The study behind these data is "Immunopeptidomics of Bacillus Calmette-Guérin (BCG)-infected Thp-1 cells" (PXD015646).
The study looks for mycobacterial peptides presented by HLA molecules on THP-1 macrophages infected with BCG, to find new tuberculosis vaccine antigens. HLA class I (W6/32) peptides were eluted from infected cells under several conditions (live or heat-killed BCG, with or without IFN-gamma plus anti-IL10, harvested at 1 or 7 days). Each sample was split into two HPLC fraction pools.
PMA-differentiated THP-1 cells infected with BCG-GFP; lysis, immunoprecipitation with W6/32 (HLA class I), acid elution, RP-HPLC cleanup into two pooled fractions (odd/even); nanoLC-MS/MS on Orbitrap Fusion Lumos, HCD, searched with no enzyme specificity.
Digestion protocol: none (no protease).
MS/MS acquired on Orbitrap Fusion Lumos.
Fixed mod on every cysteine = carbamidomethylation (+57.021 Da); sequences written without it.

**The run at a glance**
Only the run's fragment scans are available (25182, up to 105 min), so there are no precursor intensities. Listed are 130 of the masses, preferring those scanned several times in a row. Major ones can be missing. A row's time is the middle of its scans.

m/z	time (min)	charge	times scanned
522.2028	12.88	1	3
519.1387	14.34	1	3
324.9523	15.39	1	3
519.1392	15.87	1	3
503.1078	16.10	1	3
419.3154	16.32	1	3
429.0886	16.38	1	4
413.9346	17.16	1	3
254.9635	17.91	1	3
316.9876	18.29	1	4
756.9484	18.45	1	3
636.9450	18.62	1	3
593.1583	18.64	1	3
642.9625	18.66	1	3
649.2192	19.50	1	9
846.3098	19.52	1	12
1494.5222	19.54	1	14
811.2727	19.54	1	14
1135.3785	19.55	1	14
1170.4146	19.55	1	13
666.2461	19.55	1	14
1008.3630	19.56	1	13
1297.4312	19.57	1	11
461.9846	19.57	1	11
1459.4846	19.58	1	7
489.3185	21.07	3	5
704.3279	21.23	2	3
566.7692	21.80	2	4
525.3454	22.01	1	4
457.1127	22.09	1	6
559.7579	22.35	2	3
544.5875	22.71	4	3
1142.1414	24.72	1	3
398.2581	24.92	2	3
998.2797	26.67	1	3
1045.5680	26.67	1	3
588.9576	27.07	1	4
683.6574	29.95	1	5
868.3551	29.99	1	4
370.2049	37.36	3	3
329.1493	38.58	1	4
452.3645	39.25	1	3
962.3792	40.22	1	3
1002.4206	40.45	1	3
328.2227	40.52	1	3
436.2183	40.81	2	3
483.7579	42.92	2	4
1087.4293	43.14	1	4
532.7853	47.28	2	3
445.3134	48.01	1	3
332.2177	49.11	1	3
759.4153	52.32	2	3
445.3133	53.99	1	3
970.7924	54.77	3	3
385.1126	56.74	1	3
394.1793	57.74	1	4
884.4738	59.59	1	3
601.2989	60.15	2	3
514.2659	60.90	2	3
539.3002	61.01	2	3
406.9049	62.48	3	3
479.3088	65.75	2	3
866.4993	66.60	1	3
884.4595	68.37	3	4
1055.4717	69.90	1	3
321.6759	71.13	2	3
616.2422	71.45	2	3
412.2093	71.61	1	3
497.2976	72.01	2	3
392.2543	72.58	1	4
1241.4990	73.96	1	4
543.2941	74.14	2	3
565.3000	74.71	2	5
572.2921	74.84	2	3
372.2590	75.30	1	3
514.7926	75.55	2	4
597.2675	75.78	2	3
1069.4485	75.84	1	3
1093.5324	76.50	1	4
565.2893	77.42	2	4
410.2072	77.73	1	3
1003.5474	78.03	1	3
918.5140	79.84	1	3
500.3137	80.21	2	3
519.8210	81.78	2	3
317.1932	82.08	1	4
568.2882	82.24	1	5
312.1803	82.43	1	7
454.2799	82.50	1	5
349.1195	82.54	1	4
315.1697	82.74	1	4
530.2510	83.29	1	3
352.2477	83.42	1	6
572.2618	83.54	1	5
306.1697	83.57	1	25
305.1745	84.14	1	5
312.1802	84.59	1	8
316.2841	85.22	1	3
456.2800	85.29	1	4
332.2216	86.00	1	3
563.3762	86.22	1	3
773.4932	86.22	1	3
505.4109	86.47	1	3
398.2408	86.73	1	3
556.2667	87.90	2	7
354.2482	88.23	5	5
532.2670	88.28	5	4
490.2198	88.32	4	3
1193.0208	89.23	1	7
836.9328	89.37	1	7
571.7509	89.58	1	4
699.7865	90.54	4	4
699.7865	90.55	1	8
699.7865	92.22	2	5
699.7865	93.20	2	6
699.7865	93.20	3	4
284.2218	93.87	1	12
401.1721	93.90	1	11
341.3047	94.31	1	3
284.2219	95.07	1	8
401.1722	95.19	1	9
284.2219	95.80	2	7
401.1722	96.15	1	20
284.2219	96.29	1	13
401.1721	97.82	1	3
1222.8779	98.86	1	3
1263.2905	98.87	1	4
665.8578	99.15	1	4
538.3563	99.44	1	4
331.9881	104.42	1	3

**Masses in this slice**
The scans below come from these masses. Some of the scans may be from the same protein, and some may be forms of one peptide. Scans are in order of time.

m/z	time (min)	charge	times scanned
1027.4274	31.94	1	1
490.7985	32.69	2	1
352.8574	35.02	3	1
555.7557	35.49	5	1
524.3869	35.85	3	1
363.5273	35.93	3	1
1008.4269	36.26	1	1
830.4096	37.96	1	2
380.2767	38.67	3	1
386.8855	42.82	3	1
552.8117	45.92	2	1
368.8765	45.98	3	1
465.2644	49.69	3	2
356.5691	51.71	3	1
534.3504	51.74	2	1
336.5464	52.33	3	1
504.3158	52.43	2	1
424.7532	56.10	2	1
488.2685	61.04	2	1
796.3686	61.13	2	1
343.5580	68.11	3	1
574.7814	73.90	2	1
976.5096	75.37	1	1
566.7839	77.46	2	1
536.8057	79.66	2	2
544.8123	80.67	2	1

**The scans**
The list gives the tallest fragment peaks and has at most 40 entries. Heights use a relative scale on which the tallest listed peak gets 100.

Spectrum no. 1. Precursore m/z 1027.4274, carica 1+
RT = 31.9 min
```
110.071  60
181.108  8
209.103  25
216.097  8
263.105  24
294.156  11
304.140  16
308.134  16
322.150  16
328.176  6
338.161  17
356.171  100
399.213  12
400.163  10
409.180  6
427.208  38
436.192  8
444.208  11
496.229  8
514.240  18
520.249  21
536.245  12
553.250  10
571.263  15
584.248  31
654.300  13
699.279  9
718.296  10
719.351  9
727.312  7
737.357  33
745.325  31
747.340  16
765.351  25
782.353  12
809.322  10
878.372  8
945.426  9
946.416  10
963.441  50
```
Assigned peaks: b3 at 356.17, imm H at 110.07, b4 at 427.21, y7-CH4SO at 745.33, b5 at 514.24, b6 at 571.26, b7-CH4SO at 654.30, a4 at 399.21, b8-CH4SO at 782.35, b6-H2O at 553.25, y7 at 809.32, b7 at 718.30, b5-H2O at 496.23, a3 at 328.18
Leading candidate: FAHASGM(ox)QY [confident, 99%]
Source protein: Zinc finger and BTB domain-containing protein 40 (ZBTB40, Q9NUA8, Homo sapiens)
Likely co-fragmented peptide: NTIDPSHPM(ox) [z=1] - b2 at 216.10, y2 at 263.11, y3 at 400.16, b4 at 444.21, y5 at 584.25, y6 at 699.28, b7 at 765.35

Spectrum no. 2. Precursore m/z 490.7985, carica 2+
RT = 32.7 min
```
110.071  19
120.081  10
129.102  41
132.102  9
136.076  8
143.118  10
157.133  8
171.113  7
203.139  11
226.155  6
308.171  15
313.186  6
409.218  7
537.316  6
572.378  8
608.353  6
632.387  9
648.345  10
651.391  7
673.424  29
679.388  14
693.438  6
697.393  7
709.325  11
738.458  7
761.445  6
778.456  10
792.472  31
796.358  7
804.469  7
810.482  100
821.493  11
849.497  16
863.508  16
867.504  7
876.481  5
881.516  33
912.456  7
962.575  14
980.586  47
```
Assigned peaks: y7 at 810.48, parent at 980.59, y8 at 881.52, y7-H2O at 792.47, y6 at 673.42, imm H at 110.07, y8-H2O at 863.51, b8 at 849.50, b3 at 308.17, y2 at 203.14, a8 at 821.49, b7 at 778.46, a2 at 143.12, b6-H2O at 632.39, y1 at 132.10, y5 at 572.38, b4 at 409.22, b2 at 171.11, y3-H2O at 313.19, b5 at 537.32
Leading candidate: VAHTKIQAL [confident, 99%]
Source protein: TBC1 domain family member 4 (TBC1D4, O60343, Homo sapiens)

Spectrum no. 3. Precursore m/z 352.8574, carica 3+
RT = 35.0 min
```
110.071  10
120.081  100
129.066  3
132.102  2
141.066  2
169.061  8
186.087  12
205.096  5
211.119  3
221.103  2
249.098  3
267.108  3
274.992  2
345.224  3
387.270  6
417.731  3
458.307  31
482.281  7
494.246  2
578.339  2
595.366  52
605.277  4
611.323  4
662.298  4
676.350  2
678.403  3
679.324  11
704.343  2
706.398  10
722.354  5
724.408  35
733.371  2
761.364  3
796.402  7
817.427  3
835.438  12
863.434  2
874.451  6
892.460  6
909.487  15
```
Assigned peaks: imm F at 120.08, y5 at 595.37, y6 at 724.41, y4 at 458.31, y8 at 909.49, y7-NH3 at 835.44, GQ internal at 186.09, y6-H2O at 706.40, imm H at 110.07, y3 at 387.27, y8-NH3 at 892.46, b2 at 205.10, y7-H2O^2 at 417.73, EH internal at 267.11, EH-H2O internal at 249.10, y1 at 132.10, EHAR internal at 494.25, y5-NH3 at 578.34
Leading candidate: FGQEHARVL [confident, 99%]
Source protein: DmX-like protein 2 (DMXL2, Q8TDJ6, Homo sapiens)

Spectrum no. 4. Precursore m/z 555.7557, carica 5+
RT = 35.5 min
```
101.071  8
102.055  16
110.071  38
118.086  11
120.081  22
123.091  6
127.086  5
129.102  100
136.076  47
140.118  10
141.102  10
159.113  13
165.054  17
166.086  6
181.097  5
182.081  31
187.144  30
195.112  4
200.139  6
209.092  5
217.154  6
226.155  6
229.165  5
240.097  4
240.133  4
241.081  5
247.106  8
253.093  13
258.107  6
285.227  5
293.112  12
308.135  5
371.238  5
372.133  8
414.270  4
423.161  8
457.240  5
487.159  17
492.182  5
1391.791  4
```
Assigned peaks: nothing assigned
Leading candidate: none found

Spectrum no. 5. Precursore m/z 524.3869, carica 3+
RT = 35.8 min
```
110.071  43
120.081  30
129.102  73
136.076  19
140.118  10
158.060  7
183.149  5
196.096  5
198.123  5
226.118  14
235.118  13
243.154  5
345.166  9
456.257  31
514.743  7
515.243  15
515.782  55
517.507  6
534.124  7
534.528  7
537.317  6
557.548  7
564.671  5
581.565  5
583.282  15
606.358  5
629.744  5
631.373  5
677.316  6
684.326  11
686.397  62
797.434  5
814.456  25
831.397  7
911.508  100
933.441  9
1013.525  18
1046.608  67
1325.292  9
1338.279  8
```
Assigned peaks: nothing assigned
Leading candidate: unidentified

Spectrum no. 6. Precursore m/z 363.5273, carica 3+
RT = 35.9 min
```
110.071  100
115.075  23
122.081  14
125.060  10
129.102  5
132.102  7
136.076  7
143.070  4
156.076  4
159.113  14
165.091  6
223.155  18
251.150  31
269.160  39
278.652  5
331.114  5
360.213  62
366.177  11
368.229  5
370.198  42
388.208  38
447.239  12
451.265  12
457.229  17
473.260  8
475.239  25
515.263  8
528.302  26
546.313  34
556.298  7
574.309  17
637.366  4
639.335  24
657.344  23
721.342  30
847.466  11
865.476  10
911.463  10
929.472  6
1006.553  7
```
Assigned peaks: imm H at 110.07, a3 at 360.21, b3-H2O at 370.20, y2 at 269.16, b3 at 388.21, a5 at 546.31, b2 at 251.15, b6 at 721.34, b4 at 475.24, b6-CH4SO at 657.34, a2 at 223.16, b5 at 574.31, b4-H2O at 457.23, y4-CH4SO at 451.27, y4 at 515.26, y1 at 132.10, b5-H2O at 556.30, y3 at 368.23, b5-H2O^2 at 278.65, y6-CH4SO at 637.37
Leading candidate: HLHSVM(ox)VHL [confident, 99%]
Source protein: Polyamine-modulated factor 1-binding protein 1 (PMFBP1, Q8TBY8, Homo sapiens)

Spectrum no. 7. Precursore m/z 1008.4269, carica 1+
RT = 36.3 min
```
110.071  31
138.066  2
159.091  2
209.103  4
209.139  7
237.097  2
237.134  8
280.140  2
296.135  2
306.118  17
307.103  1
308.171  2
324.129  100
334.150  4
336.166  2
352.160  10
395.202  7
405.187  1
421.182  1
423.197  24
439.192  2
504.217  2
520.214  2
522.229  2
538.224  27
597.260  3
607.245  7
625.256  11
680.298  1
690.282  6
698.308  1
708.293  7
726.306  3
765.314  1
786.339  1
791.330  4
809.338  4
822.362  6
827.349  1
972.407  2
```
Assigned peaks: b3 at 324.13, imm H at 110.07, b5 at 538.22, b4 at 423.20, b6 at 625.26, HVD internal at 352.16, HV internal at 237.13, a4 at 395.20, b6-H2O at 607.25, HV-CO internal at 209.14, b7-H2O at 708.29, y7 at 822.36, AH internal at 209.10, b8-H2O at 809.34, b7 at 726.31, a6 at 597.26, a3 at 296.14, AHV internal at 308.17, HVDS internal at 439.19, b5-H2O at 520.21, a7 at 698.31, b4-H2O at 405.19, b8 at 827.35
Leading candidate: DAHVDSTTY [confident, 99%]
Source protein: Nuclear factor NF-kappa-B p105 subunit (NFKB1, P19838, Homo sapiens)

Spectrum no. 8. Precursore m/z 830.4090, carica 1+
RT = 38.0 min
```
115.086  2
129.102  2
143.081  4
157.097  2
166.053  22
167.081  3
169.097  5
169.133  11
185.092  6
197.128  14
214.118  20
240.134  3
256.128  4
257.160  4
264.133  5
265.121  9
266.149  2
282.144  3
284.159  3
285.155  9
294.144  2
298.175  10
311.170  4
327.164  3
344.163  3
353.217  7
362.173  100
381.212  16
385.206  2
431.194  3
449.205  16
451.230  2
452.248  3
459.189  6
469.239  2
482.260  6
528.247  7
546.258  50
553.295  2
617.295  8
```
Assigned peaks: y3 at 362.17, y5 at 546.26, y1 at 166.05, b3 at 214.12, y4 at 449.21, PSPV internal at 381.21, PV internal at 197.13, PV-CO internal at 169.13, y3-CH4SO at 298.18, y2 at 265.12, b4 at 285.16, y6 at 617.30, y5-H2O at 528.25, PS internal at 185.09, y5-CH4SO at 482.26, PSP-H2O internal at 264.13, AP internal at 169.10, a4 at 257.16, AAAP internal at 311.17, b2 at 143.08, APS internal at 256.13, AAP internal at 240.13, AAPS internal at 327.16, SPV internal at 284.16, y3-H2O at 344.16, PSP internal at 282.14, PS-H2O internal at 167.08, y4-H2O at 431.19, y6-CH4SO at 553.30, a2 at 115.09, SPV-H2O internal at 266.15, b6 at 469.24, y4-CH4SO at 385.21, b6-H2O at 451.23, PS-CO internal at 157.10
Leading candidate: AAAAPSPVM(ox) [confident, 98%]
Source protein: Single-stranded DNA-binding protein 4 (SSBP4, Q9BWG4, Homo sapiens)

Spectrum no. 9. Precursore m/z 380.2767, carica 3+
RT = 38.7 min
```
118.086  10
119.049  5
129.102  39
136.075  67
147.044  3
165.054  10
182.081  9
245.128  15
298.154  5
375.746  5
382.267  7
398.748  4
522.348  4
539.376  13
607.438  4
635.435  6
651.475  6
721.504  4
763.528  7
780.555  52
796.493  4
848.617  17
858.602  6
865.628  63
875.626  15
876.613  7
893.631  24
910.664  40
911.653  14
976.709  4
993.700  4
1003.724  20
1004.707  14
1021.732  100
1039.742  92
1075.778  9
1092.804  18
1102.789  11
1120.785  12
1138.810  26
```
Assigned peaks: b8 at 1021.73, b6 at 780.56, parent at 1138.81, b7 at 893.63, b8-H2O at 1003.72, b7-H2O at 875.63, b8-NH3 at 1004.71, b4 at 539.38, y1 at 118.09, b6-NH3 at 763.53, b7-NH3 at 876.61, b6-NH3^2 at 382.27, b5-NH3 at 635.44, b4-NH3 at 522.35
Leading candidate: RLLRLKLKV [confident, 99%]
Source protein: Transforming growth factor beta-1 proprotein (TGFB1, P01137, Homo sapiens)

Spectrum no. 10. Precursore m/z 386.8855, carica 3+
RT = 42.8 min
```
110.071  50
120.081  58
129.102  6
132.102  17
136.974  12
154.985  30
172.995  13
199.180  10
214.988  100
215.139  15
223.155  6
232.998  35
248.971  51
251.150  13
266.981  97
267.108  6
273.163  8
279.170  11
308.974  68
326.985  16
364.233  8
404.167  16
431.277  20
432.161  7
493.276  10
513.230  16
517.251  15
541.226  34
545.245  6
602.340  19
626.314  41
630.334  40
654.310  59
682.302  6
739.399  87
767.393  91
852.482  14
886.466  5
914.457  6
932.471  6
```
Assigned peaks: b6 at 767.39, a6 at 739.40, imm F at 120.08, imm H at 110.07, b5 at 630.33, HEHH internal at 541.23, a5 at 602.34, y1 at 132.10, HEH internal at 404.17, LHEH internal at 517.25, y2 at 279.17, a2 at 199.18, b4 at 493.28, b3 at 364.23, y7-H2O at 914.46, y7 at 932.47
Leading candidate: ILHEHHIFL [confident, 99%]
Source protein: Hepatocyte growth factor receptor (MET, P08581, Homo sapiens)

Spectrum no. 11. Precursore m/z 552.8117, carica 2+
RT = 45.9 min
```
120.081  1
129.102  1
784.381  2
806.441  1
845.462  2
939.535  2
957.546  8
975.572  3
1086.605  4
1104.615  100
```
Assigned peaks: parent at 1104.62, y8-H2O at 957.55, y8 at 975.57, y7-NH3 at 845.46, b8 at 939.54, imm F at 120.08
Leading candidate: EIARERLAF [probable, 90%]
Source protein: Scaffold attachment factor B1 (SAFB, Q15424, Homo sapiens)

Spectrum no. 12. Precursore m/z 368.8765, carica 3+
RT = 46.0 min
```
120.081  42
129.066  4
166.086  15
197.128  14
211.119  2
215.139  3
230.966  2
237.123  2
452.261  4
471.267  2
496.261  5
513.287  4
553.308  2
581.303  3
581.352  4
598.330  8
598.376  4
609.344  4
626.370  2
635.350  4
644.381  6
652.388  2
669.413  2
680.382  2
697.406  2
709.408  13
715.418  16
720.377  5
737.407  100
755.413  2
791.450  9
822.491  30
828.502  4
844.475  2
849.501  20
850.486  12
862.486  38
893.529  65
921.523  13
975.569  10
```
Assigned peaks: b6-H2O at 737.41, imm F at 120.08, y7 at 862.49, y1 at 166.09, b8-H2O at 921.52, b7-H2O at 850.49, y8 at 975.57, y6 at 791.45, ARER internal at 513.29, y5 at 635.35, b4-H2O at 452.26, a2 at 215.14, b5-H2O at 581.30, y7-H2O at 844.48, y2 at 237.12, b6 at 755.41
Leading candidate: EIARERLAF [confident, 99%]
Source protein: Scaffold attachment factor B1 (SAFB, Q15424, Homo sapiens)

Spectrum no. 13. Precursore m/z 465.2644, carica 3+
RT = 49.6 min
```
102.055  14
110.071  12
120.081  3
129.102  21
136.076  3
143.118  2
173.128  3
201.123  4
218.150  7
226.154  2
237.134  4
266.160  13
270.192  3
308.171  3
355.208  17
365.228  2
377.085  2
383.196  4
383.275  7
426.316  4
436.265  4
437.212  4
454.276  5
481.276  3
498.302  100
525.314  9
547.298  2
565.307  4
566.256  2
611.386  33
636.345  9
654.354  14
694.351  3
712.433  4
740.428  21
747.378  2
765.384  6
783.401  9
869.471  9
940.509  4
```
Assigned peaks: b4 at 498.30, b5 at 611.39, b6 at 740.43, y3 at 355.21, imm E at 102.06, y6 at 654.35, HK internal at 266.16, imm H at 110.07, y5 at 525.31, y6-H2O at 636.35, b7 at 869.47, y7 at 783.40, y2 at 218.15, b3 at 383.28, y7-H2O at 765.38, y4 at 454.28, b8 at 940.51, a6 at 712.43, EAVH internal at 437.21, y4-H2O at 436.27, y2-NH3 at 201.12, VH internal at 237.13, y7-H2O^2 at 383.20, AVH internal at 308.17, b4-NH3 at 481.28, b2 at 270.19, VHK internal at 365.23
Leading candidate: RLLDIEEAVHKA [confident, 99%]
Source protein: Xin actin-binding repeat-containing protein 1 (XIRP1, Q702N8, Homo sapiens)

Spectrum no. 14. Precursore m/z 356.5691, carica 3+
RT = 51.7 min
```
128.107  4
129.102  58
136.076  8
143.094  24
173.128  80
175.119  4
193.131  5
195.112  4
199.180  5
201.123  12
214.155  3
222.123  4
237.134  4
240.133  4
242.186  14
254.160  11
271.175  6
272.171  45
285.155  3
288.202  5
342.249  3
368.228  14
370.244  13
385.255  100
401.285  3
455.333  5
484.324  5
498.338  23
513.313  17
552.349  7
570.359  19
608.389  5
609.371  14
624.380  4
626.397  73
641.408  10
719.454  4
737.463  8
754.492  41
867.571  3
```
Assigned peaks: y3 at 385.26, a2 at 173.13, y5 at 626.40, y6 at 754.49, y4 at 498.34, b5 at 570.36, y5-NH3 at 609.37, y3-NH3 at 368.23, IK internal at 242.19, IKQ internal at 370.24, b2 at 201.12, PR internal at 254.16, y6-NH3 at 737.46, b5-H2O at 552.35, y2-NH3 at 271.18, y2 at 288.20, y3^2 at 193.13, y7 at 867.57
Leading candidate: SLIKQIPRI [confident, 99%]
Source protein: Large ribosomal subunit protein uL1 (RPL10A, P62906, Homo sapiens)

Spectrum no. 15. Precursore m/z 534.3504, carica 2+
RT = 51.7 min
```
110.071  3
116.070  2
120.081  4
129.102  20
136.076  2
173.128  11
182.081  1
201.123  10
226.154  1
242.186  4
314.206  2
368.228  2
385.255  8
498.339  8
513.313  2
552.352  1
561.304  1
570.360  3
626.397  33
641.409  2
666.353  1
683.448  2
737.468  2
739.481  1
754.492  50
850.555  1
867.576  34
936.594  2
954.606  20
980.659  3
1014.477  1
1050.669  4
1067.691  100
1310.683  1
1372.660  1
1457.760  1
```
Same neutral mass as scan 14, at another charge and at about the same time. Recurring here: scan 14's b2, b5, y3, y4, y5, y6 and y7.
Assigned peaks: parent at 1067.69, y6 at 754.49, y7 at 867.58, y5 at 626.40, a2 at 173.13, b2 at 201.12, y4 at 498.34, y3 at 385.26, IK internal at 242.19, y8 at 980.66, b5 at 570.36, y6-NH3 at 737.47, b8 at 936.59, b3 at 314.21, b6 at 683.45, y3-NH3 at 368.23, y7-NH3 at 850.56, b5-H2O at 552.35
Leading candidate: SLIKQIPRI [confident, 99%]
Source protein: Large ribosomal subunit protein uL1 (RPL10A, P62906, Homo sapiens)

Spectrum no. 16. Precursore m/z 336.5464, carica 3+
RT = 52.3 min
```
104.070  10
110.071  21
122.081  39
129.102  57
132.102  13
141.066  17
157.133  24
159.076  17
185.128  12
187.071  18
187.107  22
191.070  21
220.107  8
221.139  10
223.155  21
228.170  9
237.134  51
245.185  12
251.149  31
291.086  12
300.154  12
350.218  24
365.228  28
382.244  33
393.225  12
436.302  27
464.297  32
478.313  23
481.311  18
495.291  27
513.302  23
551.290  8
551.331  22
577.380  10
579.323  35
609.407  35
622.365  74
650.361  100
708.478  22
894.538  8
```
Assigned peaks: y5 at 609.41, y3 at 382.24, VKVH internal at 464.30, KVH internal at 365.23, VHI internal at 350.22, a2 at 157.13, KVHI internal at 478.31, y6 at 708.48, imm H at 110.07, y4 at 481.31, y1 at 132.10, b3 at 300.15, y2 at 245.19, b2 at 185.13, y8 at 894.54
Leading candidate: LADVKVHIL [confident, 99%]
Source protein: RNA-binding protein PNO1 (PNO1, Q9NRX1, Homo sapiens)

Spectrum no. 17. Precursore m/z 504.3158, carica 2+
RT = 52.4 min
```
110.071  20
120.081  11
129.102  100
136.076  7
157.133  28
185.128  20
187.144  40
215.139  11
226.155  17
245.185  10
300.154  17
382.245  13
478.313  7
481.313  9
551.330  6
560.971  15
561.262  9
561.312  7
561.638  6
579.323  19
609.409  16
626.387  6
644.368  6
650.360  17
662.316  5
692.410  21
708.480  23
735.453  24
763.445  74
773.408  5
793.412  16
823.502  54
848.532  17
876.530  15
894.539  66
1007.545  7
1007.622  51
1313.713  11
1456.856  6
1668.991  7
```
Same neutral mass as scan 16, in a different charge state and at about the same time. Shared peaks include that scan's b2, b3, y2, y3, y4, y5, y6 and y8.
Assigned peaks: b7 at 763.45, y8 at 894.54, y7 at 823.50, parent at 1007.62, a2 at 157.13, a7 at 735.45, y6 at 708.48, b2 at 185.13, imm H at 110.07, b3 at 300.15, a8 at 848.53, y5 at 609.41, b8 at 876.53, y3 at 382.25, y2 at 245.19, y4 at 481.31, KVHI internal at 478.31, b6 at 626.39
Leading candidate: LADVKVHIL [confident, 99%]
Source protein: RNA-binding protein PNO1 (PNO1, Q9NRX1, Homo sapiens)

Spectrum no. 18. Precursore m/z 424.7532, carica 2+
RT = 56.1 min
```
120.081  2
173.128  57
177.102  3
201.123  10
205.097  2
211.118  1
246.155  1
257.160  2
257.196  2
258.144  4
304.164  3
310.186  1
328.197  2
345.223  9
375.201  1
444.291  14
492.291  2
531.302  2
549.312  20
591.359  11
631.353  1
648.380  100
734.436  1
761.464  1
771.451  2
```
Assigned peaks: y6 at 648.38, a2 at 173.13, y4 at 444.29, y5 at 591.36, b2 at 201.12, y3 at 345.22, b3 at 258.14, GFV internal at 304.16, GF-CO internal at 177.10, imm F at 120.08, y3-NH3 at 328.20, GF internal at 205.10, y2-NH3 at 257.16, y6-NH3 at 631.35, y7 at 761.46, GFVA internal at 375.20
Leading candidate: SLGFVARV [confident, 99%]
Source protein: TBC1 domain family member 4 (TBC1D4, O60343, Homo sapiens)

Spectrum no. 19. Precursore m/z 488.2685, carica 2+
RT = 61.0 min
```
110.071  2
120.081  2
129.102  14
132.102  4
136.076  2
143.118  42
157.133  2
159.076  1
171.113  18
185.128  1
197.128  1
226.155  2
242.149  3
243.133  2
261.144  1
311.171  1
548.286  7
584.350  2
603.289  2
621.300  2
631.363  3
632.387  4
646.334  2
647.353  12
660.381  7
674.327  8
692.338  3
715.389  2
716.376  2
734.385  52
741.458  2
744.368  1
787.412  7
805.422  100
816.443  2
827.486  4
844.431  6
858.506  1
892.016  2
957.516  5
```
Assigned peaks: y7 at 805.42, y6 at 734.39, a2 at 143.12, b2 at 171.11, y5 at 647.35, y7-H2O at 787.41, y4 at 548.29, b8 at 844.43, y1 at 132.10, b3 at 242.15, b6 at 584.35, a8 at 816.44, y6-H2O at 716.38, b7 at 715.39, LA-CO internal at 157.13, y2-H2O at 243.13, AS internal at 159.08, LA internal at 185.13, y2 at 261.14, b4-H2O at 311.17
Leading candidate: GLASVRMEL [confident, 99%]
Source protein: DmX-like protein 2 (DMXL2, Q8TDJ6, Homo sapiens) (or a close relative)

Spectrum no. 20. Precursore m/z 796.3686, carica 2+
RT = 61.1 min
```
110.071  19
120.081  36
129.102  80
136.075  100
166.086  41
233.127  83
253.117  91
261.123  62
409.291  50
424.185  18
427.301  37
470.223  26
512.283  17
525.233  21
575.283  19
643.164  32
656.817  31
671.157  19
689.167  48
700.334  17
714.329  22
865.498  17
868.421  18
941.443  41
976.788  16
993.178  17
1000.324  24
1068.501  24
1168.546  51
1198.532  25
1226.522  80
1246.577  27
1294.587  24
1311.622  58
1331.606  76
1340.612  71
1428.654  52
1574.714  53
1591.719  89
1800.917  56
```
Assigned peaks: imm Y at 136.08, y2 at 253.12, parent at 1591.72, a2 at 233.13, b10 at 1226.52, y11 at 1331.61, b2 at 261.12, y12 at 1428.65, y10 at 1168.55, y1 at 166.09, imm F at 120.08, a10 at 1198.53, b4 at 525.23, b3 at 424.19, b7 at 868.42
Leading candidate: YPYTSQKDNELSF [confident, 99%]
Source protein: ABI gene family member 3 (ABI3, Q9P2A4, Homo sapiens)

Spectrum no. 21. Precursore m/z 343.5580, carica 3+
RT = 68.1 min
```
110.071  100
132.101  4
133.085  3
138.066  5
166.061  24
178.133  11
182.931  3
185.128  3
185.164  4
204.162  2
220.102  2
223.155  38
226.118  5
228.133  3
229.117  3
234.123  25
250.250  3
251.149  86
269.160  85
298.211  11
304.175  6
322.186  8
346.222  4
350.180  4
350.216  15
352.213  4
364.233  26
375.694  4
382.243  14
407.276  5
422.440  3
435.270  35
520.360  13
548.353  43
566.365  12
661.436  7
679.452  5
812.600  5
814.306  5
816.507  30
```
Assigned peaks: imm H at 110.07, y2-H2O at 251.15, y2 at 269.16, LHLA internal at 435.27, y7 at 816.51, y3-H2O at 364.23, b3 at 350.22, y3 at 382.24, y5 at 566.37, LAI internal at 298.21, HLA internal at 322.19, y6 at 679.45, y1 at 132.10, a2 at 185.16, LA internal at 185.13
Leading candidate: VLHLAIIHL [confident, 99%]
Source protein: Nuclear factor NF-kappa-B p105 subunit (NFKB1, P19838, Homo sapiens)

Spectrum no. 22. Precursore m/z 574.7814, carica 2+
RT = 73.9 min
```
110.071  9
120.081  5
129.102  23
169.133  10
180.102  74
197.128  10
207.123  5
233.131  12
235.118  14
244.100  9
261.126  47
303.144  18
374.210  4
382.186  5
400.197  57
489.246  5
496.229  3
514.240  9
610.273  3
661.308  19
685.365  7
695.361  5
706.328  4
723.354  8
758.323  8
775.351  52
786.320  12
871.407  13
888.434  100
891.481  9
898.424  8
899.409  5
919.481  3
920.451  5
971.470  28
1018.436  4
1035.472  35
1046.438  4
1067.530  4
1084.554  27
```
Assigned peaks: y7 at 888.43, y3 at 400.20, y6 at 775.35, b2 at 261.13, y8 at 1035.47, y8-CH4SO at 971.47, y5 at 661.31, y2 at 303.14, PH internal at 235.12, y7-NH3 at 871.41, a2 at 233.13, b2-CH4SO at 197.13, y4 at 514.24, imm H at 110.07, y6-NH3 at 758.32, b6-CH4SO at 685.37, imm F at 120.08, y3-H2O at 382.19, PH-CO internal at 207.12, INFN internal at 489.25, b3 at 374.21, y8-NH3 at 1018.44, b8-CH4SO at 919.48, y4-H2O at 496.23
Leading candidate: IM(ox)INFNPHF [confident, 99%]
Source protein: Neuropilin-1 (NRP1, O14786, Homo sapiens)

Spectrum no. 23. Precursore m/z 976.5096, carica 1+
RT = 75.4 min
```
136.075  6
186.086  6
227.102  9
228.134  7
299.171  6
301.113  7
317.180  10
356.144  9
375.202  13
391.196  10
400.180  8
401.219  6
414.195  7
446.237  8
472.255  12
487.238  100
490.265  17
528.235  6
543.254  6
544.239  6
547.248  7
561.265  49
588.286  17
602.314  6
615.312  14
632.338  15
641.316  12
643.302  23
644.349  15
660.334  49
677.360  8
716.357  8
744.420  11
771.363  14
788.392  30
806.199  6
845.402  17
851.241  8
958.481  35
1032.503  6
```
Assigned peaks: b6 at 660.33, b5 at 561.27, parent-H2O at 958.48, b7 at 788.39, b6-NH3 at 643.30, b8 at 845.40, a6 at 632.34, b7-NH3 at 771.36, b3 at 375.20, y3 at 317.18, b4 at 446.24, NADV internal at 400.18, y7 at 716.36, NAD internal at 301.11, LN internal at 228.13, LNAD internal at 414.20, y6 at 602.31, b5-H2O at 543.25, y3-H2O at 299.17, NA internal at 186.09, b5-NH3 at 544.24
Leading candidate: FLNADVQGI [confident, 99%]
Source protein: OTU domain-containing protein 4 (OTUD4, Q01804, Homo sapiens)

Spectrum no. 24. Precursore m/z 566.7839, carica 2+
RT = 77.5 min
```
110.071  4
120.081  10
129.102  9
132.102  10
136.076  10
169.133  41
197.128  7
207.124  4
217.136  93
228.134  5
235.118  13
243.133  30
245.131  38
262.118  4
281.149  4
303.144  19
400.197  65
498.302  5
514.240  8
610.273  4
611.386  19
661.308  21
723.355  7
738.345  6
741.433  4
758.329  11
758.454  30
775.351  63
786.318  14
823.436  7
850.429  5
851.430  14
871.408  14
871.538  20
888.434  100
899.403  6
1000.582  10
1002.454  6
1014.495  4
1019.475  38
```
Against scan 22, the neutral mass is about 15.99 Da lighter. Shared peaks include that scan's y2, y3, y4, y5, y6 and y7. Shifted by that mass: that scan's b2 to 245.13, y8 to 1019.48.
Assigned peaks: y7 at 888.43, a2 at 217.14, y3 at 400.20, y6 at 775.35, y8 at 1019.48, b2 at 245.13, y5 at 661.31, y2 at 303.14, y7-NH3 at 871.41, PH internal at 235.12, y6-NH3 at 758.33, imm F at 120.08, y4 at 514.24, y8-NH3 at 1002.45, IN internal at 228.13, PH-CO internal at 207.12, NF internal at 262.12, imm H at 110.07
Leading candidate: IMINFNPHF [confident, 99%]
Source protein: Neuropilin-1 (NRP1, O14786, Homo sapiens)

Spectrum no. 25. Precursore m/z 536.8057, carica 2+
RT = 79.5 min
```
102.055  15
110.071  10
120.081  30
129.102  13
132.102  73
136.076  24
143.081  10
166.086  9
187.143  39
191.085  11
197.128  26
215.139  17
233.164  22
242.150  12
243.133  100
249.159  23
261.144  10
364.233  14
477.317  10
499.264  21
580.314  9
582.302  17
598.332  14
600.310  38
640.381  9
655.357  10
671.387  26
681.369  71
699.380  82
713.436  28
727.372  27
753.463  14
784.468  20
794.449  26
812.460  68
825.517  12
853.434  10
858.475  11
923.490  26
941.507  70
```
Assigned peaks: y2-H2O at 243.13, b6 at 699.38, y1 at 132.10, b6-H2O at 681.37, b8 at 941.51, b7 at 812.46, a2 at 187.14, b5 at 600.31, imm F at 120.08, a6 at 671.39, b7-H2O at 794.45, b8-H2O at 923.49, b2-H2O at 197.13, b4 at 499.26, a7 at 784.47, b2 at 215.14, b5-H2O at 582.30, imm E at 102.06, y7 at 858.48, imm H at 110.07, y2 at 261.14
Leading candidate: TLFHTVLEL [confident, 99%]
Source protein: Rho GTPase-activating protein 31 (ARHGAP31, Q2M1Z3, Homo sapiens)

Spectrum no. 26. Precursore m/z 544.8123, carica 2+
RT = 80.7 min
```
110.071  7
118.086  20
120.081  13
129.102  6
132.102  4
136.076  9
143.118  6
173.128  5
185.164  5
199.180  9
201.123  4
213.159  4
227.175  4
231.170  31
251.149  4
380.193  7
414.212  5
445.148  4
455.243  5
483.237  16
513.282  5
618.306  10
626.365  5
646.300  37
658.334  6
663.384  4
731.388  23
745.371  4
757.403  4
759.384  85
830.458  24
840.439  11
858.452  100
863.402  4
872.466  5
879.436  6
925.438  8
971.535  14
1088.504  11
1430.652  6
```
Assigned peaks: b7 at 858.45, b6 at 759.38, b5 at 646.30, y2 at 231.17, a7 at 830.46, a6 at 731.39, y1 at 118.09, b4 at 483.24, b8 at 971.54, b7-H2O at 840.44, a5 at 618.31, imm Y at 136.08, imm H at 110.07, b6^2 at 380.19, a4 at 455.24, LHY internal at 414.21, HYLV internal at 513.28, y2-H2O at 213.16, LH internal at 251.15
Leading candidate: TMLHYLVLV [confident, 99%]
Source protein: Synaptojanin-1 (SYNJ1, O43426, Homo sapiens)

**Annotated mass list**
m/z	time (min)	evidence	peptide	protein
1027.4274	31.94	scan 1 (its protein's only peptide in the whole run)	FAHASGM(ox)QY	ZBTB40 (rests on one peptide)
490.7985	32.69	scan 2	VAHTKIQAL	TBC1D4
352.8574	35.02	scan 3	FGQEHARVL	DMXL2
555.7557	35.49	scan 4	not assigned	-
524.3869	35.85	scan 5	not assigned	-
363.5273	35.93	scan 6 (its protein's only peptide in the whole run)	HLHSVM(ox)VHL	PMFBP1 (rests on one peptide)
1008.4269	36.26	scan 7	DAHVDSTTY	NFKB1
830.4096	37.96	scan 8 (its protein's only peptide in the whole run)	AAAAPSPVM(ox)	SSBP4 (rests on one peptide)
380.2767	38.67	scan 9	RLLRLKLKV	TGFB1
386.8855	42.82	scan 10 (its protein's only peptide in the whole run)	ILHEHHIFL	MET (rests on one peptide)
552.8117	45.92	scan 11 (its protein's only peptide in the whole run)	EIARERLAF	SAFB (rests on one peptide)
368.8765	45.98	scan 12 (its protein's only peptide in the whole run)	EIARERLAF	SAFB (rests on one peptide)
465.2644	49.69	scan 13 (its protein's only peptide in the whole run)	RLLDIEEAVHKA	XIRP1 (rests on one peptide)
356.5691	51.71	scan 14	SLIKQIPRI	RPL10A
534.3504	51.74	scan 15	SLIKQIPRI	RPL10A
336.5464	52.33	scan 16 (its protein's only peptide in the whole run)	LADVKVHIL	PNO1 (rests on one peptide)
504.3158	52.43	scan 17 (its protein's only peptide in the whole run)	LADVKVHIL	PNO1 (rests on one peptide)
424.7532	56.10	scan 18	SLGFVARV	TBC1D4
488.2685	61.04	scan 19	GLASVRMEL	DMXL2 (or a close relative)
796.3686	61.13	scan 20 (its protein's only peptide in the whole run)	YPYTSQKDNELSF	ABI3 (rests on one peptide)
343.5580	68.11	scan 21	VLHLAIIHL	NFKB1
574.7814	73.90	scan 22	IM(ox)INFNPHF	NRP1
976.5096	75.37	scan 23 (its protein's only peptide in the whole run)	FLNADVQGI	OTUD4 (rests on one peptide)
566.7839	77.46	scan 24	IMINFNPHF	NRP1
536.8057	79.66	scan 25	TLFHTVLEL	ARHGAP31
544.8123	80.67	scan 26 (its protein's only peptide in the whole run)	TMLHYLVLV	SYNJ1 (rests on one peptide)

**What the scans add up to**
- Scans 2 and 18: 2 peptides of TBC1 domain family member 4 (TBC1D4, O60343, Homo sapiens). These scans cover residues 1097-1104 and 1222-1230 of its 1298 residues.
- Scans 3 and 19: 2 peptides of DmX-like protein 2 (DMXL2, Q8TDJ6, Homo sapiens). These scans cover residues 1506-1514 and 2171-2179 of its 3036 residues. 1 of the peptides could also come from a close relative.
- Scans 7 and 21: 2 peptides of Nuclear factor NF-kappa-B p105 subunit (NFKB1, P19838, Homo sapiens). These scans cover residues 546-554 and 709-717 of its 968 residues.